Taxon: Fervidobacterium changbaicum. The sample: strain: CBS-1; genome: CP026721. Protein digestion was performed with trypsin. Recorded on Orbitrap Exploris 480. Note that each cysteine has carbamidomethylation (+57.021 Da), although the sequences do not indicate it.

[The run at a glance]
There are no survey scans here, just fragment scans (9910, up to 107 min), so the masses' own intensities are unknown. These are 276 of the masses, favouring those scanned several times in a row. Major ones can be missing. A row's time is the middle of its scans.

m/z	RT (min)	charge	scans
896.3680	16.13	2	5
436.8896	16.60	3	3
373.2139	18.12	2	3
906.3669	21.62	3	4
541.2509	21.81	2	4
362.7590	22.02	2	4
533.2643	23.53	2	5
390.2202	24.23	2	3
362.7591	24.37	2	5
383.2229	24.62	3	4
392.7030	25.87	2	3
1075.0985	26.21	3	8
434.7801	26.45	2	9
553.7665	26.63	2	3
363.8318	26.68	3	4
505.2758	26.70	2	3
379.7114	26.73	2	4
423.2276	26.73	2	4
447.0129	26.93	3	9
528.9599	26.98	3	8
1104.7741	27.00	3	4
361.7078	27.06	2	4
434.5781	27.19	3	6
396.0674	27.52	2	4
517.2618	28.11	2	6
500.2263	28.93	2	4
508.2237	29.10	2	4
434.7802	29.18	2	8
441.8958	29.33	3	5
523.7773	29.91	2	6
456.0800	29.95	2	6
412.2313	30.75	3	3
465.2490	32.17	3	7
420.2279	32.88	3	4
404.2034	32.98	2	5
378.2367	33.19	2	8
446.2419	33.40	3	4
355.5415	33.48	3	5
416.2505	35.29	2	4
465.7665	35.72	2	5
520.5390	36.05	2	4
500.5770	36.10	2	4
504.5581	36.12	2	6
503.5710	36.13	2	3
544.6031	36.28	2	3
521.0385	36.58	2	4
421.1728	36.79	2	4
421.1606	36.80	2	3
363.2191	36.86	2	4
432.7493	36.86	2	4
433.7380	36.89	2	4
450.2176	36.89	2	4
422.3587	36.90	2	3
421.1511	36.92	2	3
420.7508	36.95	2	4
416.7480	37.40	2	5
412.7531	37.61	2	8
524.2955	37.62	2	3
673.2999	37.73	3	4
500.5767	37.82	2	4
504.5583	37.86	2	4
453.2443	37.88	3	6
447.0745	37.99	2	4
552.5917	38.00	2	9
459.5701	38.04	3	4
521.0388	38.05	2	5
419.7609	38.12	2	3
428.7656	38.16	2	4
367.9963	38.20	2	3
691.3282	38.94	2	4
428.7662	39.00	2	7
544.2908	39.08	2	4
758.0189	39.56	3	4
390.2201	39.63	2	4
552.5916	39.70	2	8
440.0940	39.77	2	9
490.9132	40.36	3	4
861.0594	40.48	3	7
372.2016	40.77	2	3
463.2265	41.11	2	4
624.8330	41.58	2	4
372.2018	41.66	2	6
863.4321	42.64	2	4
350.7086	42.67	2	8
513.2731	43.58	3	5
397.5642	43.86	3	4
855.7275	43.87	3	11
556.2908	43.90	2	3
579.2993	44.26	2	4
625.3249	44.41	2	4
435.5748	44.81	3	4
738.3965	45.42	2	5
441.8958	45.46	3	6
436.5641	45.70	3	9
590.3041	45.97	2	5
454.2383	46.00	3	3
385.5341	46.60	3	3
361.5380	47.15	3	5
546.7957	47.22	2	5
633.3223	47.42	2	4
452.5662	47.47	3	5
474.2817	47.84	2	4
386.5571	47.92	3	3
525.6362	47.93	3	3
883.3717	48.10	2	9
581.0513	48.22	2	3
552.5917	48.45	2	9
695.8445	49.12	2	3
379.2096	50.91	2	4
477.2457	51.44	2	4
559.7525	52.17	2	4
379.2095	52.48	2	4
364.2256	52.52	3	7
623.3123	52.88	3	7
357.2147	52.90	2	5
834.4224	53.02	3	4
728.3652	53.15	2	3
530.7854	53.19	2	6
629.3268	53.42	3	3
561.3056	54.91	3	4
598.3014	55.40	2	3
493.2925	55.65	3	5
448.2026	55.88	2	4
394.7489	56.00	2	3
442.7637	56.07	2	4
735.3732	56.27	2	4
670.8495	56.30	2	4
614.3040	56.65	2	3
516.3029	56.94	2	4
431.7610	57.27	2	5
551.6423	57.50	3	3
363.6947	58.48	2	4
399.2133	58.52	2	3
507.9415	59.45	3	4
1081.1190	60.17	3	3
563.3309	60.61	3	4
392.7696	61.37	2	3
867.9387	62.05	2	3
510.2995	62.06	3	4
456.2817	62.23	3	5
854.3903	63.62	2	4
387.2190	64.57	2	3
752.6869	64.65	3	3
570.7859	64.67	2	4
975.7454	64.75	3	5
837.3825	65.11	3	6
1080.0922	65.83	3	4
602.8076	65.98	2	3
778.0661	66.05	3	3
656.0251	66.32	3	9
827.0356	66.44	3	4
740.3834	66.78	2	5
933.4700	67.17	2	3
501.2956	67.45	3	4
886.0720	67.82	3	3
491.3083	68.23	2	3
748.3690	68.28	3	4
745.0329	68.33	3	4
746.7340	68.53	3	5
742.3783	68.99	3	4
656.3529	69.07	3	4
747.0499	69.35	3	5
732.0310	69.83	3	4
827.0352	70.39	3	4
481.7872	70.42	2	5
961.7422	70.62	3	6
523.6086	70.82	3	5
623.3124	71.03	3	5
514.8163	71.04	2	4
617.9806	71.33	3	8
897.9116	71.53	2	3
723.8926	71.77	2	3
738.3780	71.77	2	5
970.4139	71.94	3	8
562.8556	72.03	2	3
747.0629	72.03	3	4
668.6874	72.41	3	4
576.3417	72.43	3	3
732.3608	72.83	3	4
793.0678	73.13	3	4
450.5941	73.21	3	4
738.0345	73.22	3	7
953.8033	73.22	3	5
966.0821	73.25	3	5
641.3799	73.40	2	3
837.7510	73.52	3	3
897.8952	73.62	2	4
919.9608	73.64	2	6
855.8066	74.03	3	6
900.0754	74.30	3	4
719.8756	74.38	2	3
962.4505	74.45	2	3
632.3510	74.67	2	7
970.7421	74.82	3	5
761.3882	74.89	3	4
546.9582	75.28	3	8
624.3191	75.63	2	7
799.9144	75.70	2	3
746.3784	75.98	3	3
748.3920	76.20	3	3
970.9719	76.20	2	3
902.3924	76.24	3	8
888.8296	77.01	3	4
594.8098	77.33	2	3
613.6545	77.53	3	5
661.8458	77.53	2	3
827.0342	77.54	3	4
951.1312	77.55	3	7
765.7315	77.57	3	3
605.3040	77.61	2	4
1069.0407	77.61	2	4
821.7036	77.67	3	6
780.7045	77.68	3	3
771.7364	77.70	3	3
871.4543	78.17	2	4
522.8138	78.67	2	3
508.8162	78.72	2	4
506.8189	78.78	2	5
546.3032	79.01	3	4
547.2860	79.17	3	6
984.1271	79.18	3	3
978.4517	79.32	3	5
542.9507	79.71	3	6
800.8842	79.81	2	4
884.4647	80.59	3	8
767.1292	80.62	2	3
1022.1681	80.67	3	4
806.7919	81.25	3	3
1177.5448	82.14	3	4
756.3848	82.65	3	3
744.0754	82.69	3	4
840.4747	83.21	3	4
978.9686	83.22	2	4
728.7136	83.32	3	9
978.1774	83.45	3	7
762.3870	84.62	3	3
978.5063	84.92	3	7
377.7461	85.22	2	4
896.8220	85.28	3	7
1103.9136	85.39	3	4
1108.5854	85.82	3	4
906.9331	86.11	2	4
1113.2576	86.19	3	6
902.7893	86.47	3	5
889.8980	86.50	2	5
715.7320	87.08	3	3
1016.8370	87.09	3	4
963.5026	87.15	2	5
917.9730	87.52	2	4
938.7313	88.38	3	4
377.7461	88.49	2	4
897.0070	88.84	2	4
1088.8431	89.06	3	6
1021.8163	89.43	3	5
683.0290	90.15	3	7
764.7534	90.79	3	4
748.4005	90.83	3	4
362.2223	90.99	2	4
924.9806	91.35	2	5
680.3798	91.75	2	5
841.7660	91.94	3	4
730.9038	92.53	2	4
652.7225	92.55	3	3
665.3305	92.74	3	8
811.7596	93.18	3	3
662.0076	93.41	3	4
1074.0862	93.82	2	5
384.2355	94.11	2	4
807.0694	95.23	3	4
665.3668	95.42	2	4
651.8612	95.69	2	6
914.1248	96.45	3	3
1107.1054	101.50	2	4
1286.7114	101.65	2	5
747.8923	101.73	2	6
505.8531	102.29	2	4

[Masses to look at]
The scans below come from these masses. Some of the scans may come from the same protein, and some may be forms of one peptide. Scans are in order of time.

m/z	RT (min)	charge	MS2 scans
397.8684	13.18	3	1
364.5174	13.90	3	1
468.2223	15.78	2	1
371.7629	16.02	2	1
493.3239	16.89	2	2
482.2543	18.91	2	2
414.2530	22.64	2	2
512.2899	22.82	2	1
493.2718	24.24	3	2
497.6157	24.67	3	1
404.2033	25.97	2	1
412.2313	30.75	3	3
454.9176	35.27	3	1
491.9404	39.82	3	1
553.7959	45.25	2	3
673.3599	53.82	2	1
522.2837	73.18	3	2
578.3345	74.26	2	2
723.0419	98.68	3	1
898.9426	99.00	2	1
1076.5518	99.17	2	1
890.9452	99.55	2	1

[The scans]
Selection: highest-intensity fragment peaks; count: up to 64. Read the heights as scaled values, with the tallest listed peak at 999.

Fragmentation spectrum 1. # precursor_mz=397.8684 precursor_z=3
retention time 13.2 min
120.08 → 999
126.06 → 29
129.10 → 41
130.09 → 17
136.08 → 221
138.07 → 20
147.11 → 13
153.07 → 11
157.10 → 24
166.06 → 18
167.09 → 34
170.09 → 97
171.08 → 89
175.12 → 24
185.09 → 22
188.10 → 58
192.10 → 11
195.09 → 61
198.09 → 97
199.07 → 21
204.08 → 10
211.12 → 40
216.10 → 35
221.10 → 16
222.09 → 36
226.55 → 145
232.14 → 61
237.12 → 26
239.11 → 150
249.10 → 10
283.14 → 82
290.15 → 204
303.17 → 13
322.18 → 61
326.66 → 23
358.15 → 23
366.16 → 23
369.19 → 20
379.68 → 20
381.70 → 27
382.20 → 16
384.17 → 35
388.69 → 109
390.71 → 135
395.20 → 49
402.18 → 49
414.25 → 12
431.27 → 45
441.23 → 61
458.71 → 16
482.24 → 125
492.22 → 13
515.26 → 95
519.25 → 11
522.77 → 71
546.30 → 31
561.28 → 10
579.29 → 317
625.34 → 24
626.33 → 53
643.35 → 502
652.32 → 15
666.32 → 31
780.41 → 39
Candidate: FYTHPDRQK - very strong, 99%
Annotation:
120.08 → 999 immonium F
126.06 → 29 none
129.10 → 41 y1-18
130.09 → 17 y1-17
136.08 → 221 immonium Y
138.07 → 20 none
147.11 → 13 y1
153.07 → 11 none
157.10 → 24 none
166.06 → 18 none
167.09 → 34 none
170.09 → 97 none
171.08 → 89 none
175.12 → 24 none
185.09 → 22 none
188.10 → 58 none
192.10 → 11 none
195.09 → 61 none
198.09 → 97 none
199.07 → 21 none
204.08 → 10 none
211.12 → 40 int TH-28
216.10 → 35 none
221.10 → 16 int TH-18
222.09 → 36 none
226.55 → 145 none
232.14 → 61 none
237.12 → 26 none
239.11 → 150 int TH
249.10 → 10 none
283.14 → 82 a2
290.15 → 204 none
303.17 → 13 none
322.18 → 61 y5(2+)
326.66 → 23 none
358.15 → 23 none
366.16 → 23 none
369.19 → 20 none
379.68 → 20 none
381.70 → 27 y6-18(2+)
382.20 → 16 none
384.17 → 35 int YTH-18
388.69 → 109 none
390.71 → 135 y6(2+)
395.20 → 49 none
402.18 → 49 int YTH
414.25 → 12 y3-17
431.27 → 45 y3
441.23 → 61 y7(2+)
458.71 → 16 none
482.24 → 125 none
492.22 → 13 none
515.26 → 95 none
519.25 → 11 none
522.77 → 71 y8(2+)
546.30 → 31 y4
561.28 → 10 none
579.29 → 317 none
625.34 → 24 y5-18
626.33 → 53 y5-17
643.35 → 502 y5
652.32 → 15 none
666.32 → 31 none
780.41 → 39 y6

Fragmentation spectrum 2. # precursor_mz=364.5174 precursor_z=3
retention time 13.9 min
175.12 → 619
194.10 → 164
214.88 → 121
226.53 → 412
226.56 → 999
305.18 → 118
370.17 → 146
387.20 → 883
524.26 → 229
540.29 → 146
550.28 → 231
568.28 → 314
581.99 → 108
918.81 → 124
Candidate: RFYTHPDR - strong, 90%
Annotation:
175.12 → 619 y1
194.10 → 164 y3(2+)
214.88 → 121 none
226.53 → 412 none
226.56 → 999 none
305.18 → 118 none
370.17 → 146 y3-17
387.20 → 883 y3
524.26 → 229 y4
540.29 → 146 a4
550.28 → 231 b4-18
568.28 → 314 b4
581.99 → 108 none
918.81 → 124 none

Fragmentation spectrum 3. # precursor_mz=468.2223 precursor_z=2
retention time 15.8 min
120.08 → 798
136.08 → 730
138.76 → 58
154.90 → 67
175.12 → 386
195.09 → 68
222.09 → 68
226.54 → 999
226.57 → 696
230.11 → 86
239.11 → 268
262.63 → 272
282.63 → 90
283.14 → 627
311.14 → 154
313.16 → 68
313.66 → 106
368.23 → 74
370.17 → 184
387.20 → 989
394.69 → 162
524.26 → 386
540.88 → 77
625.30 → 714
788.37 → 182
Relative to scan 2, the neutral mass is about 156.10 Da lighter. Recurring here: that scan's y1, y3 and y4.
Candidate: FYTHPDR - very strong, 98%
Annotation:
120.08 → 798 immonium F
136.08 → 730 immonium Y
138.76 → 58 none
154.90 → 67 none
175.12 → 386 y1
195.09 → 68 none
222.09 → 68 none
226.54 → 999 none
226.57 → 696 none
230.11 → 86 none
239.11 → 268 int TH
262.63 → 272 y4(2+)
282.63 → 90 none
283.14 → 627 a2
311.14 → 154 b2
313.16 → 68 y5(2+)
313.66 → 106 none
368.23 → 74 none
370.17 → 184 y3-17
387.20 → 989 y3
394.69 → 162 y6(2+)
524.26 → 386 y4
540.88 → 77 none
625.30 → 714 y5
788.37 → 182 y6

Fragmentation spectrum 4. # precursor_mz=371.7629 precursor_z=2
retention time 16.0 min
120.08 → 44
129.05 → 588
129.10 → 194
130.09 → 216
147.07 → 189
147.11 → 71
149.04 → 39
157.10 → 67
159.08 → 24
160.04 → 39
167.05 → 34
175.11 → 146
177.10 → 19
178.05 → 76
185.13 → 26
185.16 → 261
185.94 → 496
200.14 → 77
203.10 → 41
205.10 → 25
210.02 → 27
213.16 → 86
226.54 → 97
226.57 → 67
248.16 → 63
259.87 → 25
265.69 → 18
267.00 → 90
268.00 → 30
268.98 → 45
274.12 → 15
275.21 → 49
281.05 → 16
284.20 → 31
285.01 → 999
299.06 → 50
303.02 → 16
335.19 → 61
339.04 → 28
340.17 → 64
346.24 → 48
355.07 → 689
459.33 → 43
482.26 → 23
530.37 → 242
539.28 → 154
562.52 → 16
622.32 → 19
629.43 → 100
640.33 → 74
Candidate: IVALAKK - very strong, 99%
Annotation:
120.08 → 44 none
129.05 → 588 none
129.10 → 194 y1-18
130.09 → 216 y1-17
147.07 → 189 none
147.11 → 71 y1
149.04 → 39 none
157.10 → 67 none
159.08 → 24 none
160.04 → 39 none
167.05 → 34 none
175.11 → 146 none
177.10 → 19 none
178.05 → 76 none
185.13 → 26 none
185.16 → 261 a2
185.94 → 496 none
200.14 → 77 none
203.10 → 41 none
205.10 → 25 none
210.02 → 27 none
213.16 → 86 b2
226.54 → 97 none
226.57 → 67 none
248.16 → 63 none
259.87 → 25 none
265.69 → 18 y5(2+)
267.00 → 90 none
268.00 → 30 none
268.98 → 45 none
274.12 → 15 none
275.21 → 49 y2
281.05 → 16 none
284.20 → 31 b3
285.01 → 999 none
299.06 → 50 none
303.02 → 16 none
335.19 → 61 none
339.04 → 28 none
340.17 → 64 none
346.24 → 48 y3
355.07 → 689 none
459.33 → 43 y4
482.26 → 23 none
530.37 → 242 y5
539.28 → 154 none
562.52 → 16 none
622.32 → 19 none
629.43 → 100 y6
640.33 → 74 none

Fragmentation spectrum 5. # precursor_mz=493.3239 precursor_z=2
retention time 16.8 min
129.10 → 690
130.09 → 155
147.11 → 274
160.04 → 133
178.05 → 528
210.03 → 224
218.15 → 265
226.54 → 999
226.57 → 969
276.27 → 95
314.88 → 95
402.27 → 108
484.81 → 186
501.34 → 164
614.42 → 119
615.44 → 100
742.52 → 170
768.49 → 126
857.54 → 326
Candidate: KDKIVALAK - very strong, 99%
Annotation:
129.10 → 690 y1-18
130.09 → 155 y1-17
147.11 → 274 y1
160.04 → 133 none
178.05 → 528 none
210.03 → 224 none
218.15 → 265 y2
226.54 → 999 none
226.57 → 969 none
276.27 → 95 none
314.88 → 95 none
402.27 → 108 y4
484.81 → 186 parent-17(2+)
501.34 → 164 y5
614.42 → 119 y6
615.44 → 100 none
742.52 → 170 y7
768.49 → 126 b7
857.54 → 326 y8

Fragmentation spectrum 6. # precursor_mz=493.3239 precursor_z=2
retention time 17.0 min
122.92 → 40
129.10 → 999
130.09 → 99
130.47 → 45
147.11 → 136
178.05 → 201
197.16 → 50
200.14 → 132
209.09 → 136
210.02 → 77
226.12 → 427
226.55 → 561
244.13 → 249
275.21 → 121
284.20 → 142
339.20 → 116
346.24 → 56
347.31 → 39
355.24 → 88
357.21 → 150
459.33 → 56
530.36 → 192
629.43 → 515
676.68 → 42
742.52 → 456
Against scan 4, the neutral mass is about 243.12 Da heavier. The peaks in common include that scan's y1, y2, y3, y4, y5 and y6.
Candidate: DKIVALAKK - very strong, 99%
Annotation:
122.92 → 40 none
129.10 → 999 y1-18
130.09 → 99 y1-17
130.47 → 45 none
147.11 → 136 y1
178.05 → 201 none
197.16 → 50 none
200.14 → 132 int AK
209.09 → 136 none
210.02 → 77 none
226.12 → 427 b2-18
226.55 → 561 none
244.13 → 249 b2
275.21 → 121 y2
284.20 → 142 int IVA
339.20 → 116 b3-18
346.24 → 56 y3
347.31 → 39 none
355.24 → 88 int VALA
357.21 → 150 b3
459.33 → 56 y4
530.36 → 192 y5
629.43 → 515 y6
676.68 → 42 none
742.52 → 456 y7

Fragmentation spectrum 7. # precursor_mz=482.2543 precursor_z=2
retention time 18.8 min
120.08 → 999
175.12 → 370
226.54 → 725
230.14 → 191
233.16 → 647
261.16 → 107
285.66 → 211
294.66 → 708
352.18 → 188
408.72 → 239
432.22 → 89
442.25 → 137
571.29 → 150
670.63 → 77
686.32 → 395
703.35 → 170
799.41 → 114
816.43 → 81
Candidate: FLDEGARR - strong, 95%
Annotation:
120.08 → 999 immonium F
175.12 → 370 y1
226.54 → 725 none
230.14 → 191 y4(2+)
233.16 → 647 a2
261.16 → 107 b2
285.66 → 211 y5-18(2+)
294.66 → 708 y5(2+)
352.18 → 188 y6(2+)
408.72 → 239 y7(2+)
432.22 → 89 none
442.25 → 137 y4-17
571.29 → 150 y5-17
670.63 → 77 none
686.32 → 395 y6-17
703.35 → 170 y6
799.41 → 114 y7-17
816.43 → 81 y7

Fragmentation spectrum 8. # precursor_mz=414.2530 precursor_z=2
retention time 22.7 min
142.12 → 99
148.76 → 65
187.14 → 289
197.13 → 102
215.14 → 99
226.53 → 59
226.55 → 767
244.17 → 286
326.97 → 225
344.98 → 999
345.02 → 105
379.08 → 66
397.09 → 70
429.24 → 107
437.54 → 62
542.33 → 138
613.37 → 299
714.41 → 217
Candidate: LTAIANPK - very strong, 99%
Annotation:
142.12 → 99 none
148.76 → 65 none
187.14 → 289 a2
197.13 → 102 b2-18
215.14 → 99 b2
226.53 → 59 none
226.55 → 767 none
244.17 → 286 y2
326.97 → 225 none
344.98 → 999 none
345.02 → 105 none
379.08 → 66 none
397.09 → 70 none
429.24 → 107 y4
437.54 → 62 none
542.33 → 138 y5
613.37 → 299 y6
714.41 → 217 y7

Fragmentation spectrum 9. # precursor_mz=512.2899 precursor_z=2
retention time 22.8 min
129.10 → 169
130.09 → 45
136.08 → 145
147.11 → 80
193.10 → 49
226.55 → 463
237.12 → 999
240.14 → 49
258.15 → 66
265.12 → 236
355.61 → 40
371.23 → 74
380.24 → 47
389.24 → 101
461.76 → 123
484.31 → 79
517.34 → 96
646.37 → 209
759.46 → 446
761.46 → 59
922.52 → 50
Candidate: TYIEKIEK - very strong, 99%
Annotation:
129.10 → 169 y1-18
130.09 → 45 y1-17
136.08 → 145 immonium Y
147.11 → 80 y1
193.10 → 49 none
226.55 → 463 none
237.12 → 999 a2
240.14 → 49 none
258.15 → 66 y2-18
265.12 → 236 b2
355.61 → 40 none
371.23 → 74 y3-18
380.24 → 47 y6(2+)
389.24 → 101 y3
461.76 → 123 y7(2+)
484.31 → 79 int IEKI
517.34 → 96 y4
646.37 → 209 y5
759.46 → 446 y6
761.46 → 59 none
922.52 → 50 y7

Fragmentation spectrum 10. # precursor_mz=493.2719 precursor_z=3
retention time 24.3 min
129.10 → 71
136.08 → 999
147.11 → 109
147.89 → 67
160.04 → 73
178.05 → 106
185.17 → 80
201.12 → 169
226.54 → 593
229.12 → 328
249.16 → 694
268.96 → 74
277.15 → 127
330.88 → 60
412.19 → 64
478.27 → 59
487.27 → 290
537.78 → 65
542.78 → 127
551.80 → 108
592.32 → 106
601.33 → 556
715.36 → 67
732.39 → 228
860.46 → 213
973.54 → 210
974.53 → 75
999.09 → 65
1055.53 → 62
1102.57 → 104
Candidate: YIVEIQGERKDK - very strong, 99%
Annotation:
129.10 → 71 y1-18
136.08 → 999 immonium Y
147.11 → 109 y1
147.89 → 67 none
160.04 → 73 none
178.05 → 106 none
185.17 → 80 none
201.12 → 169 int VE-28
226.54 → 593 none
229.12 → 328 int VE
249.16 → 694 a2
268.96 → 74 none
277.15 → 127 b2
330.88 → 60 none
412.19 → 64 none
478.27 → 59 y8-18(2+)
487.27 → 290 y8(2+)
537.78 → 65 none
542.78 → 127 none
551.80 → 108 y9(2+)
592.32 → 106 y10-18(2+)
601.33 → 556 y10(2+)
715.36 → 67 none
732.39 → 228 y6
860.46 → 213 y7
973.54 → 210 y8
974.53 → 75 none
999.09 → 65 none
1055.53 → 62 none
1102.57 → 104 none

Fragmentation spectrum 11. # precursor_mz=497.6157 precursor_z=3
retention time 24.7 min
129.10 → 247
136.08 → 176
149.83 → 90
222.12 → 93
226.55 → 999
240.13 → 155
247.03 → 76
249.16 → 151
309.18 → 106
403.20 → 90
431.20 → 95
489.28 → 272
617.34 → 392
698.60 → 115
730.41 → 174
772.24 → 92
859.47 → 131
Candidate: QKYIVEIQGERK - strong, 90%
Annotation:
129.10 → 247 y1-18
136.08 → 176 immonium Y
149.83 → 90 none
222.12 → 93 none
226.55 → 999 none
240.13 → 155 b2-17
247.03 → 76 none
249.16 → 151 none
309.18 → 106 y5(2+)
403.20 → 90 b3-17
431.20 → 95 none
489.28 → 272 y4
617.34 → 392 y5
698.60 → 115 none
730.41 → 174 y6
772.24 → 92 none
859.47 → 131 y7

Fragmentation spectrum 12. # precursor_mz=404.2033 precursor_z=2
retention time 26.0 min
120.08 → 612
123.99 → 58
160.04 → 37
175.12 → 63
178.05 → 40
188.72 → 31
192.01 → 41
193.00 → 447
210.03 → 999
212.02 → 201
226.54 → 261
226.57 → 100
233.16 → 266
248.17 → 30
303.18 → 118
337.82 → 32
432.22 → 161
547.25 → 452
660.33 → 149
Against scan 7, this peptide measures about 156.10 Da lighter. Recurring here: scan 7's y1. Shifted by that mass: scan 7's y6 to 547.25 (y5 here), y7 to 660.33 (y6 here).
Candidate: FLDEGAR - very strong, 99%
Annotation:
120.08 → 612 immonium F
123.99 → 58 none
160.04 → 37 none
175.12 → 63 y1
178.05 → 40 none
188.72 → 31 none
192.01 → 41 none
193.00 → 447 none
210.03 → 999 none
212.02 → 201 none
226.54 → 261 none
226.57 → 100 none
233.16 → 266 a2
248.17 → 30 none
303.18 → 118 y3
337.82 → 32 none
432.22 → 161 y4
547.25 → 452 y5
660.33 → 149 y6

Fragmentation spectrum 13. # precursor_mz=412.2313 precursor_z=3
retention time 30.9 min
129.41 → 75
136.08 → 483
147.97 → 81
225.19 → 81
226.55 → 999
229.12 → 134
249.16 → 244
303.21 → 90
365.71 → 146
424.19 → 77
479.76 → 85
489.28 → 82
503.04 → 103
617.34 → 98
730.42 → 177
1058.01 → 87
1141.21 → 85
Compared with scan 10, the neutral mass is about 243.12 Da lighter. Shifted by that mass, divided by the ion's charge: scan 10's y6 to 489.28 (y4 here), y7 to 617.34 (y5 here), y8 to 730.42 (y6 here), y8(2+) to 365.71 (y6(2+) here), y10(2+) to 479.76 (y8(2+) here).
Candidate: YIVEIQGERK - very strong, 99%
Annotation:
129.41 → 75 none
136.08 → 483 immonium Y
147.97 → 81 none
225.19 → 81 none
226.55 → 999 none
229.12 → 134 int VE
249.16 → 244 a2
303.21 → 90 y2
365.71 → 146 y6(2+)
424.19 → 77 none
479.76 → 85 y8(2+)
489.28 → 82 y4
503.04 → 103 none
617.34 → 98 y5
730.42 → 177 y6
1058.01 → 87 none
1141.21 → 85 none

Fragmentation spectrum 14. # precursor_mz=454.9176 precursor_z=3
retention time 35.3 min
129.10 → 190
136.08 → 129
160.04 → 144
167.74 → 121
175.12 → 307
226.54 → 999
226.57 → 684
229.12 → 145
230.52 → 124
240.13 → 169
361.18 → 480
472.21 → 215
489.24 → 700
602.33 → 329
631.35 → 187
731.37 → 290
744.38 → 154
Compared with scan 11, the neutral mass is about 128.09 Da lighter. Shifted by that mass: that scan's y4 to 361.18 (y3 here), y5 to 489.24 (y4 here), y6 to 602.33 (y5 here), y7 to 731.37 (y6 here).
Candidate: QKYIVEIQGER - very strong, 99%
Annotation:
129.10 → 190 none
136.08 → 129 immonium Y
160.04 → 144 none
167.74 → 121 none
175.12 → 307 y1
226.54 → 999 none
226.57 → 684 none
229.12 → 145 int VE
230.52 → 124 none
240.13 → 169 b2-17
361.18 → 480 y3
472.21 → 215 y4-17
489.24 → 700 y4
602.33 → 329 y5
631.35 → 187 none
731.37 → 290 y6
744.38 → 154 none

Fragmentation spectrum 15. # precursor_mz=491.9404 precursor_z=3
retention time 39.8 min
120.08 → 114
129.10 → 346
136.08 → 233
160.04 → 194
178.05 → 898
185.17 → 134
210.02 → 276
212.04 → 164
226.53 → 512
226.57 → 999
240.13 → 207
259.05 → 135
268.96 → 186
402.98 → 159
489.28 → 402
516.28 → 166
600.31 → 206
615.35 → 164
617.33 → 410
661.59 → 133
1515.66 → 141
Candidate: [Gln->pyro-Glu]-QKYIVEIQGERK - strong, 90%
Annotation:
120.08 → 114 none
129.10 → 346 y1-18
136.08 → 233 immonium Y
160.04 → 194 none
178.05 → 898 none
185.17 → 134 none
210.02 → 276 none
212.04 → 164 none
226.53 → 512 none
226.57 → 999 none
240.13 → 207 b2
259.05 → 135 none
268.96 → 186 none
402.98 → 159 none
489.28 → 402 y4
516.28 → 166 b4
600.31 → 206 y5-17
615.35 → 164 b5
617.33 → 410 y5
661.59 → 133 none
1515.66 → 141 none

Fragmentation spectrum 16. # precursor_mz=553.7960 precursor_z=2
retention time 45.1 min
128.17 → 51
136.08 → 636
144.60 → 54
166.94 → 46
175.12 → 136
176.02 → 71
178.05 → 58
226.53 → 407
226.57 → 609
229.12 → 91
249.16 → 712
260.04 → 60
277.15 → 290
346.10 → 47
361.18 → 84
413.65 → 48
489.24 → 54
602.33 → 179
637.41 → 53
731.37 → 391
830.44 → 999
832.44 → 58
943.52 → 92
Compared with scan 13, this peptide measures about 128.09 Da lighter. Moved by the same mass: that scan's y2 to 175.12 (y1 here), y4 to 361.18 (y3 here), y5 to 489.24 (y4 here), y6 to 602.33 (y5 here).
Candidate: YIVEIQGER - very strong, 99%
Annotation:
128.17 → 51 none
136.08 → 636 immonium Y
144.60 → 54 none
166.94 → 46 none
175.12 → 136 y1
176.02 → 71 none
178.05 → 58 none
226.53 → 407 none
226.57 → 609 none
229.12 → 91 int VE
249.16 → 712 a2
260.04 → 60 none
277.15 → 290 b2
346.10 → 47 none
361.18 → 84 y3
413.65 → 48 none
489.24 → 54 y4
602.33 → 179 y5
637.41 → 53 none
731.37 → 391 y6
830.44 → 999 y7
832.44 → 58 none
943.52 → 92 y8

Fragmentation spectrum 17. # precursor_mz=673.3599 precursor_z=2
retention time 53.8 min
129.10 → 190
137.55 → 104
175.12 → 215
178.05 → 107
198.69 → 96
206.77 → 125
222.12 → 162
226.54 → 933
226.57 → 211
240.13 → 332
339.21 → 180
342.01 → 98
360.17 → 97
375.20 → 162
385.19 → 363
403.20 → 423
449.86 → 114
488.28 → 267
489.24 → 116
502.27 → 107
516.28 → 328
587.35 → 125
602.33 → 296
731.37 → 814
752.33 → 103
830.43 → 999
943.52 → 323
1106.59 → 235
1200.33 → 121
Relative to scan 14, the neutral mass is about 17.03 Da lighter. Shared peaks include scan 14's y1, y4, y5 and y6.
Candidate: [Gln->pyro-Glu]-QKYIVEIQGER - very strong, 99%
Annotation:
129.10 → 190 none
137.55 → 104 none
175.12 → 215 y1
178.05 → 107 none
198.69 → 96 none
206.77 → 125 none
222.12 → 162 b2-18
226.54 → 933 none
226.57 → 211 none
240.13 → 332 b2
339.21 → 180 none
342.01 → 98 none
360.17 → 97 none
375.20 → 162 a3
385.19 → 363 b3-18
403.20 → 423 b3
449.86 → 114 none
488.28 → 267 a4
489.24 → 116 y4
502.27 → 107 none
516.28 → 328 b4
587.35 → 125 none
602.33 → 296 y5
731.37 → 814 y6
752.33 → 103 none
830.43 → 999 y7
943.52 → 323 y8
1106.59 → 235 none
1200.33 → 121 none

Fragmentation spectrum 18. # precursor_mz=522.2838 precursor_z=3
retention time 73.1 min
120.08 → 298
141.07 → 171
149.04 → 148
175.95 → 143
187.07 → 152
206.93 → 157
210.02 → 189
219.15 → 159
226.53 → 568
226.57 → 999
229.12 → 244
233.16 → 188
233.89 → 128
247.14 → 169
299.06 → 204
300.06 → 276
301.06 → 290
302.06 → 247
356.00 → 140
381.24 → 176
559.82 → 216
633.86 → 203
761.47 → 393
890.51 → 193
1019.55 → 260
Candidate: ADIFVEEPFKITR - strong, 90%
Annotation:
120.08 → 298 immonium F
141.07 → 171 none
149.04 → 148 none
175.95 → 143 none
187.07 → 152 b2
206.93 → 157 none
210.02 → 189 none
219.15 → 159 none
226.53 → 568 none
226.57 → 999 none
229.12 → 244 none
233.16 → 188 none
233.89 → 128 none
247.14 → 169 none
299.06 → 204 none
300.06 → 276 none
301.06 → 290 none
302.06 → 247 none
356.00 → 140 none
381.24 → 176 y6(2+)
559.82 → 216 y9(2+)
633.86 → 203 none
761.47 → 393 y6
890.51 → 193 y7
1019.55 → 260 y8

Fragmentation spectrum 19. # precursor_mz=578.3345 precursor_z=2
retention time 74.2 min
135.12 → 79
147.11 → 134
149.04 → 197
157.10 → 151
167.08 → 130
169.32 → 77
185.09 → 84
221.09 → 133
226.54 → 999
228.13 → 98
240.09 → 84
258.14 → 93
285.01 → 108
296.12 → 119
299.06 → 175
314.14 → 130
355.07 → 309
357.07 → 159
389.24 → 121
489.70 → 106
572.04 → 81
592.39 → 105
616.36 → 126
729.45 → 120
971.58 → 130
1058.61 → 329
Candidate: PSEILNILEK - very strong, 99%
Annotation:
135.12 → 79 none
147.11 → 134 y1
149.04 → 197 none
157.10 → 151 a2
167.08 → 130 b2-18
169.32 → 77 none
185.09 → 84 b2
221.09 → 133 none
226.54 → 999 none
228.13 → 98 none
240.09 → 84 none
258.14 → 93 y2-18
285.01 → 108 none
296.12 → 119 b3-18
299.06 → 175 none
314.14 → 130 b3
355.07 → 309 none
357.07 → 159 none
389.24 → 121 y3
489.70 → 106 none
572.04 → 81 none
592.39 → 105 none
616.36 → 126 y5
729.45 → 120 y6
971.58 → 130 y8
1058.61 → 329 y9

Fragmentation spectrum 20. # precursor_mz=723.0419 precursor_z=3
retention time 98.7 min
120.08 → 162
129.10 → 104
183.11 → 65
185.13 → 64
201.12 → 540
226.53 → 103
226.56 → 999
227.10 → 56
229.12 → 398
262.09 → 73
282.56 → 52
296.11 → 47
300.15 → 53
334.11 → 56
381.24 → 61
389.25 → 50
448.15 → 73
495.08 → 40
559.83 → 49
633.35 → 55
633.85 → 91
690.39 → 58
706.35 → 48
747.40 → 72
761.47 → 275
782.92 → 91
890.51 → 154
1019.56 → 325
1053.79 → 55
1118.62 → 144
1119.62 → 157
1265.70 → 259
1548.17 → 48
Compared with scan 18, the neutral mass is about 602.27 Da heavier. Recurring here: that scan's y6, y6(2+), y7 and y8.
Candidate: DLLNM[Oxidation]ADIFVEEPFKITR - very strong, 99%
Annotation:
120.08 → 162 immonium F
129.10 → 104 none
183.11 → 65 none
185.13 → 64 none
201.12 → 540 a2
226.53 → 103 none
226.56 → 999 none
227.10 → 56 int EP
229.12 → 398 b2
262.09 → 73 int NM[Oxidation]
282.56 → 52 none
296.11 → 47 none
300.15 → 53 int ADI
334.11 → 56 none
381.24 → 61 y6(2+)
389.25 → 50 y3
448.15 → 73 int NM[Oxidation]AD
495.08 → 40 none
559.83 → 49 none
633.35 → 55 y10(2+)
633.85 → 91 none
690.39 → 58 none
706.35 → 48 none
747.40 → 72 y12(2+)
761.47 → 275 y6
782.92 → 91 y13(2+)
890.51 → 154 y7
1019.56 → 325 y8
1053.79 → 55 none
1118.62 → 144 y9
1119.62 → 157 y9+i
1265.70 → 259 y10
1548.17 → 48 none

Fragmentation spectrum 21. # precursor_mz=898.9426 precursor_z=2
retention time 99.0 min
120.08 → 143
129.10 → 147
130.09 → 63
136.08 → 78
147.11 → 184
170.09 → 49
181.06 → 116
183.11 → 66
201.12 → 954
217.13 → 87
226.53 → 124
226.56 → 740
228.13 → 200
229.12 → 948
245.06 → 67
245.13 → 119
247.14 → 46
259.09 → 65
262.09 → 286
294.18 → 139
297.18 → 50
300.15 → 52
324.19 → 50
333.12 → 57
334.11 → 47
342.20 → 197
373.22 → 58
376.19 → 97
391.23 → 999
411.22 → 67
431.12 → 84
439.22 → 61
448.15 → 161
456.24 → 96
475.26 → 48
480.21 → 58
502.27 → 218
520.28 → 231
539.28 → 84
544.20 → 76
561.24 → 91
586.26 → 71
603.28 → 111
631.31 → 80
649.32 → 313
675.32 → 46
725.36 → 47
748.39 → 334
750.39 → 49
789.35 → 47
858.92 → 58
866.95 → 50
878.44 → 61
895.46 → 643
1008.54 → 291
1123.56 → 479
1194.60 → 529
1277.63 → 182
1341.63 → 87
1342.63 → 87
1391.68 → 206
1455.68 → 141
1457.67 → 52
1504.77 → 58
Relative to scan 20, this peptide measures about 370.23 Da lighter. Recurring here: that scan's b2. Shifted by that mass: that scan's y6 to 391.23 (y3 here), y7 to 520.28 (y4 here), y8 to 649.32 (y5 here), y9 to 748.39 (y6 here), y10 to 895.46 (y7 here).
Candidate: DLLNM[Oxidation]ADIFVEEPFK - very strong, 99%
Annotation:
120.08 → 143 immonium F
129.10 → 147 y1-18
130.09 → 63 y1-17
136.08 → 78 none
147.11 → 184 y1
170.09 → 49 none
181.06 → 116 none
183.11 → 66 none
201.12 → 954 a2
217.13 → 87 int PF-28
226.53 → 124 none
226.56 → 740 none
228.13 → 200 int LN
229.12 → 948 b2
245.06 → 67 none
245.13 → 119 int PF
247.14 → 46 int FV
259.09 → 65 int EE
262.09 → 286 int NM[Oxidation]
294.18 → 139 y2
297.18 → 50 none
300.15 → 52 int ADI
324.19 → 50 b3-18
333.12 → 57 int NM[Oxidation]A
334.11 → 47 int M[Oxidation]AD
342.20 → 197 b3
373.22 → 58 y3-18
376.19 → 97 int DIF
391.23 → 999 y3
411.22 → 67 none
431.12 → 84 none
439.22 → 61 b4-17
448.15 → 161 int NM[Oxidation]AD
456.24 → 96 b4
475.26 → 48 int DIFV
480.21 → 58 none
502.27 → 218 y4-18
520.28 → 231 y4
539.28 → 84 b5-64
544.20 → 76 none
561.24 → 91 none
586.26 → 71 b5-17
603.28 → 111 b5
631.31 → 80 y5-18
649.32 → 313 y5
675.32 → 46 none
725.36 → 47 none
748.39 → 334 y6
750.39 → 49 none
789.35 → 47 b7
858.92 → 58 none
866.95 → 50 none
878.44 → 61 y7-17
895.46 → 643 y7
1008.54 → 291 y8
1123.56 → 479 y9
1194.60 → 529 y10
1277.63 → 182 none
1341.63 → 87 y11
1342.63 → 87 y11+i
1391.68 → 206 y12-64
1455.68 → 141 y12
1457.67 → 52 none
1504.77 → 58 y13-64

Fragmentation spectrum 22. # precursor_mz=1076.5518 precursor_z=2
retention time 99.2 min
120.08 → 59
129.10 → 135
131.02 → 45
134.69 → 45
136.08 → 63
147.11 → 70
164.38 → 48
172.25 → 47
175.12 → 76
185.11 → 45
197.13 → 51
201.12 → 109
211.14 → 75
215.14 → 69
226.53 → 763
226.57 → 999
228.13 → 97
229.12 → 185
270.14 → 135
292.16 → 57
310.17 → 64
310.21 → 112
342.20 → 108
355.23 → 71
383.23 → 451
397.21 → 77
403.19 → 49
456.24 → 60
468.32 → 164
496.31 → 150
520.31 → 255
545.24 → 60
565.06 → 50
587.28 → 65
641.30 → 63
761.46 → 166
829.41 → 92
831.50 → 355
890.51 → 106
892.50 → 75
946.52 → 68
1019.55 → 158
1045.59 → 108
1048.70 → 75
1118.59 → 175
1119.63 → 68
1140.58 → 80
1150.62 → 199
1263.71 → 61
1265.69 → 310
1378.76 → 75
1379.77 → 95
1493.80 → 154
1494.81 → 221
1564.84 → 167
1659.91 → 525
Candidate: DLLNMADIFVEEPFKITR at M+1 - weak, 55% or DLLN[Deamidated]MADIFVEEPFKITR - very weak, 35%
Either deamidation, or the instrument picked a heavier isotope.
Annotation (first sequence):
120.08 → 59 immonium F
129.10 → 135 none
131.02 → 45 none
134.69 → 45 none
136.08 → 63 none
147.11 → 70 none
164.38 → 48 none
172.25 → 47 none
175.12 → 76 y1
185.11 → 45 none
197.13 → 51 none
201.12 → 109 a2
211.14 → 75 none
215.14 → 69 none
226.53 → 763 none
226.57 → 999 none
228.13 → 97 none
229.12 → 185 b2
270.14 → 135 none
292.16 → 57 none
310.17 → 64 none
310.21 → 112 none
342.20 → 108 b3
355.23 → 71 none
383.23 → 451 none
397.21 → 77 none
403.19 → 49 none
456.24 → 60 b4
468.32 → 164 none
496.31 → 150 none
520.31 → 255 none
545.24 → 60 none
565.06 → 50 none
587.28 → 65 b5
641.30 → 63 b6-17
761.46 → 166 y6
829.41 → 92 none
831.50 → 355 none
890.51 → 106 y7
892.50 → 75 none
946.52 → 68 none
1019.55 → 158 y8
1045.59 → 108 none
1048.70 → 75 none
1118.59 → 175 none
1119.63 → 68 none
1140.58 → 80 none
1150.62 → 199 none
1263.71 → 61 none
1265.69 → 310 y10
1378.76 → 75 y11
1379.77 → 95 y11+i
1493.80 → 154 y12
1494.81 → 221 y12+i
1564.84 → 167 y13
1659.91 → 525 none

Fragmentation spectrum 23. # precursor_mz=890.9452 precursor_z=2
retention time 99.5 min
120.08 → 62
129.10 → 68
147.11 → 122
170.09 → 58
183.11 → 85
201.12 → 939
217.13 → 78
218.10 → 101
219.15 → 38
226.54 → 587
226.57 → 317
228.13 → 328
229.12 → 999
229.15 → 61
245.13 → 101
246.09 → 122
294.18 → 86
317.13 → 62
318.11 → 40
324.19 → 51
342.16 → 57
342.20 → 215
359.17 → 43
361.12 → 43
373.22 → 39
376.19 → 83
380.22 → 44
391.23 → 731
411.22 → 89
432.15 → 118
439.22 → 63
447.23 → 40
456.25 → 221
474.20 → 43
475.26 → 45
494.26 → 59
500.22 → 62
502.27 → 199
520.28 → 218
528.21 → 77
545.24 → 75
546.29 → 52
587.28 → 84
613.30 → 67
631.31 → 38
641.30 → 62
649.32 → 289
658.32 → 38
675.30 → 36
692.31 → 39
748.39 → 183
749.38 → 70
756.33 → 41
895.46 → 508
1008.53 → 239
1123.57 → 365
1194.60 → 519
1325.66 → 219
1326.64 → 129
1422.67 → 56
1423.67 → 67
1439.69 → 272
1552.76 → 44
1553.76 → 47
Relative to scan 21, this peptide measures about 15.99 Da lighter. Recurring here: scan 21's y3, y4, y5, y6, y7, y8, y9 and y10. Shifted by that mass: that scan's b5 to 587.28, y11 to 1325.66, y12 to 1439.69.
Candidate: DLLNMADIFVEEPFK - very strong, 99%
Annotation:
120.08 → 62 immonium F
129.10 → 68 y1-18
147.11 → 122 y1
170.09 → 58 none
183.11 → 85 none
201.12 → 939 a2
217.13 → 78 int PF-28
218.10 → 101 int NM-28
219.15 → 38 none
226.54 → 587 none
226.57 → 317 none
228.13 → 328 int LN
229.12 → 999 b2
229.15 → 61 none
245.13 → 101 int PF
246.09 → 122 int NM
294.18 → 86 y2
317.13 → 62 int NMA
318.11 → 40 int MAD
324.19 → 51 b3-18
342.16 → 57 none
342.20 → 215 b3
359.17 → 43 int LNM
361.12 → 43 none
373.22 → 39 y3-18
376.19 → 83 int DIF
380.22 → 44 none
391.23 → 731 y3
411.22 → 89 none
432.15 → 118 int NMAD
439.22 → 63 b4-17
447.23 → 40 int ADIF
456.25 → 221 b4
474.20 → 43 none
475.26 → 45 none
494.26 → 59 none
500.22 → 62 none
502.27 → 199 y4-18
520.28 → 218 y4
528.21 → 77 none
545.24 → 75 none
546.29 → 52 none
587.28 → 84 b5
613.30 → 67 none
631.31 → 38 y5-18
641.30 → 62 b6-17
649.32 → 289 y5
658.32 → 38 b6
675.30 → 36 none
692.31 → 39 none
748.39 → 183 y6
749.38 → 70 none
756.33 → 41 b7-17
895.46 → 508 y7
1008.53 → 239 y8
1123.57 → 365 y9
1194.60 → 519 y10
1325.66 → 219 y11
1326.64 → 129 none
1422.67 → 56 y12-17
1423.67 → 67 y12-17+i
1439.69 → 272 y12
1552.76 → 44 y13
1553.76 → 47 y13+i

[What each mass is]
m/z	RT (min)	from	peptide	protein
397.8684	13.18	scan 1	FYTHPDRQK	Uncharacterized protein (A0ABX5QRW9)
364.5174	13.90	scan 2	RFYTHPDR	Uncharacterized protein (A0ABX5QRW9)
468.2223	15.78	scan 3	FYTHPDR	Uncharacterized protein (A0ABX5QRW9)
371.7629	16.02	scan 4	IVALAKK	Uncharacterized protein (A0ABX5QRW9)
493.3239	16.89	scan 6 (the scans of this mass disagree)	DKIVALAKK	Uncharacterized protein (A0ABX5QRW9)
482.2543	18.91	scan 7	FLDEGARR	Uncharacterized protein (A0ABX5QRW9)
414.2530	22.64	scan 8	LTAIANPK	Uncharacterized protein (A0ABX5QRW9)
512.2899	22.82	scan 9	TYIEKIEK	Uncharacterized protein (A0ABX5QRW9)
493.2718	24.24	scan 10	YIVEIQGERKDK	Uncharacterized protein (A0ABX5QRW9)
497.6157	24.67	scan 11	QKYIVEIQGERK	Uncharacterized protein (A0ABX5QRW9)
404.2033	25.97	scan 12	FLDEGAR	Uncharacterized protein (A0ABX5QRW9)
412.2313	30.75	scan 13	YIVEIQGERK	Uncharacterized protein (A0ABX5QRW9)
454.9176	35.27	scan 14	QKYIVEIQGER	Uncharacterized protein (A0ABX5QRW9)
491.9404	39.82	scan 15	[Gln->pyro-Glu]-QKYIVEIQGERK	Uncharacterized protein (A0ABX5QRW9)
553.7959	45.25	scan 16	YIVEIQGER	Uncharacterized protein (A0ABX5QRW9)
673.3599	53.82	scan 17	[Gln->pyro-Glu]-QKYIVEIQGER	Uncharacterized protein (A0ABX5QRW9)
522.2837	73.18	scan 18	ADIFVEEPFKITR	Uncharacterized protein (A0ABX5QRW9)
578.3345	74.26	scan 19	PSEILNILEK	Uncharacterized protein (A0ABX5QRW9)
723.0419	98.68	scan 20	DLLNM[Oxidation]ADIFVEEPFKITR	Uncharacterized protein (A0ABX5QRW9)
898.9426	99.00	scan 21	DLLNM[Oxidation]ADIFVEEPFK	Uncharacterized protein (A0ABX5QRW9)
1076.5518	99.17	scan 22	DLLNMADIFVEEPFKITR at M+1 (uncertain)	Uncharacterized protein (A0ABX5QRW9)
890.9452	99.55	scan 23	DLLNMADIFVEEPFK	Uncharacterized protein (A0ABX5QRW9)

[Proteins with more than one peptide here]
- Scans 1, 2, 3, 4, 5, 6, 7, 8, 9, 10, 11, 12, 13, 14, 15, 16, 17, 18, 19, 20, 21, 22 and 23: 19 peptides of Uncharacterized protein (CBS1_04960, A0ABX5QRW9). These scans cover residues 96-105, 108-151 and 242-267 of its 521 residues.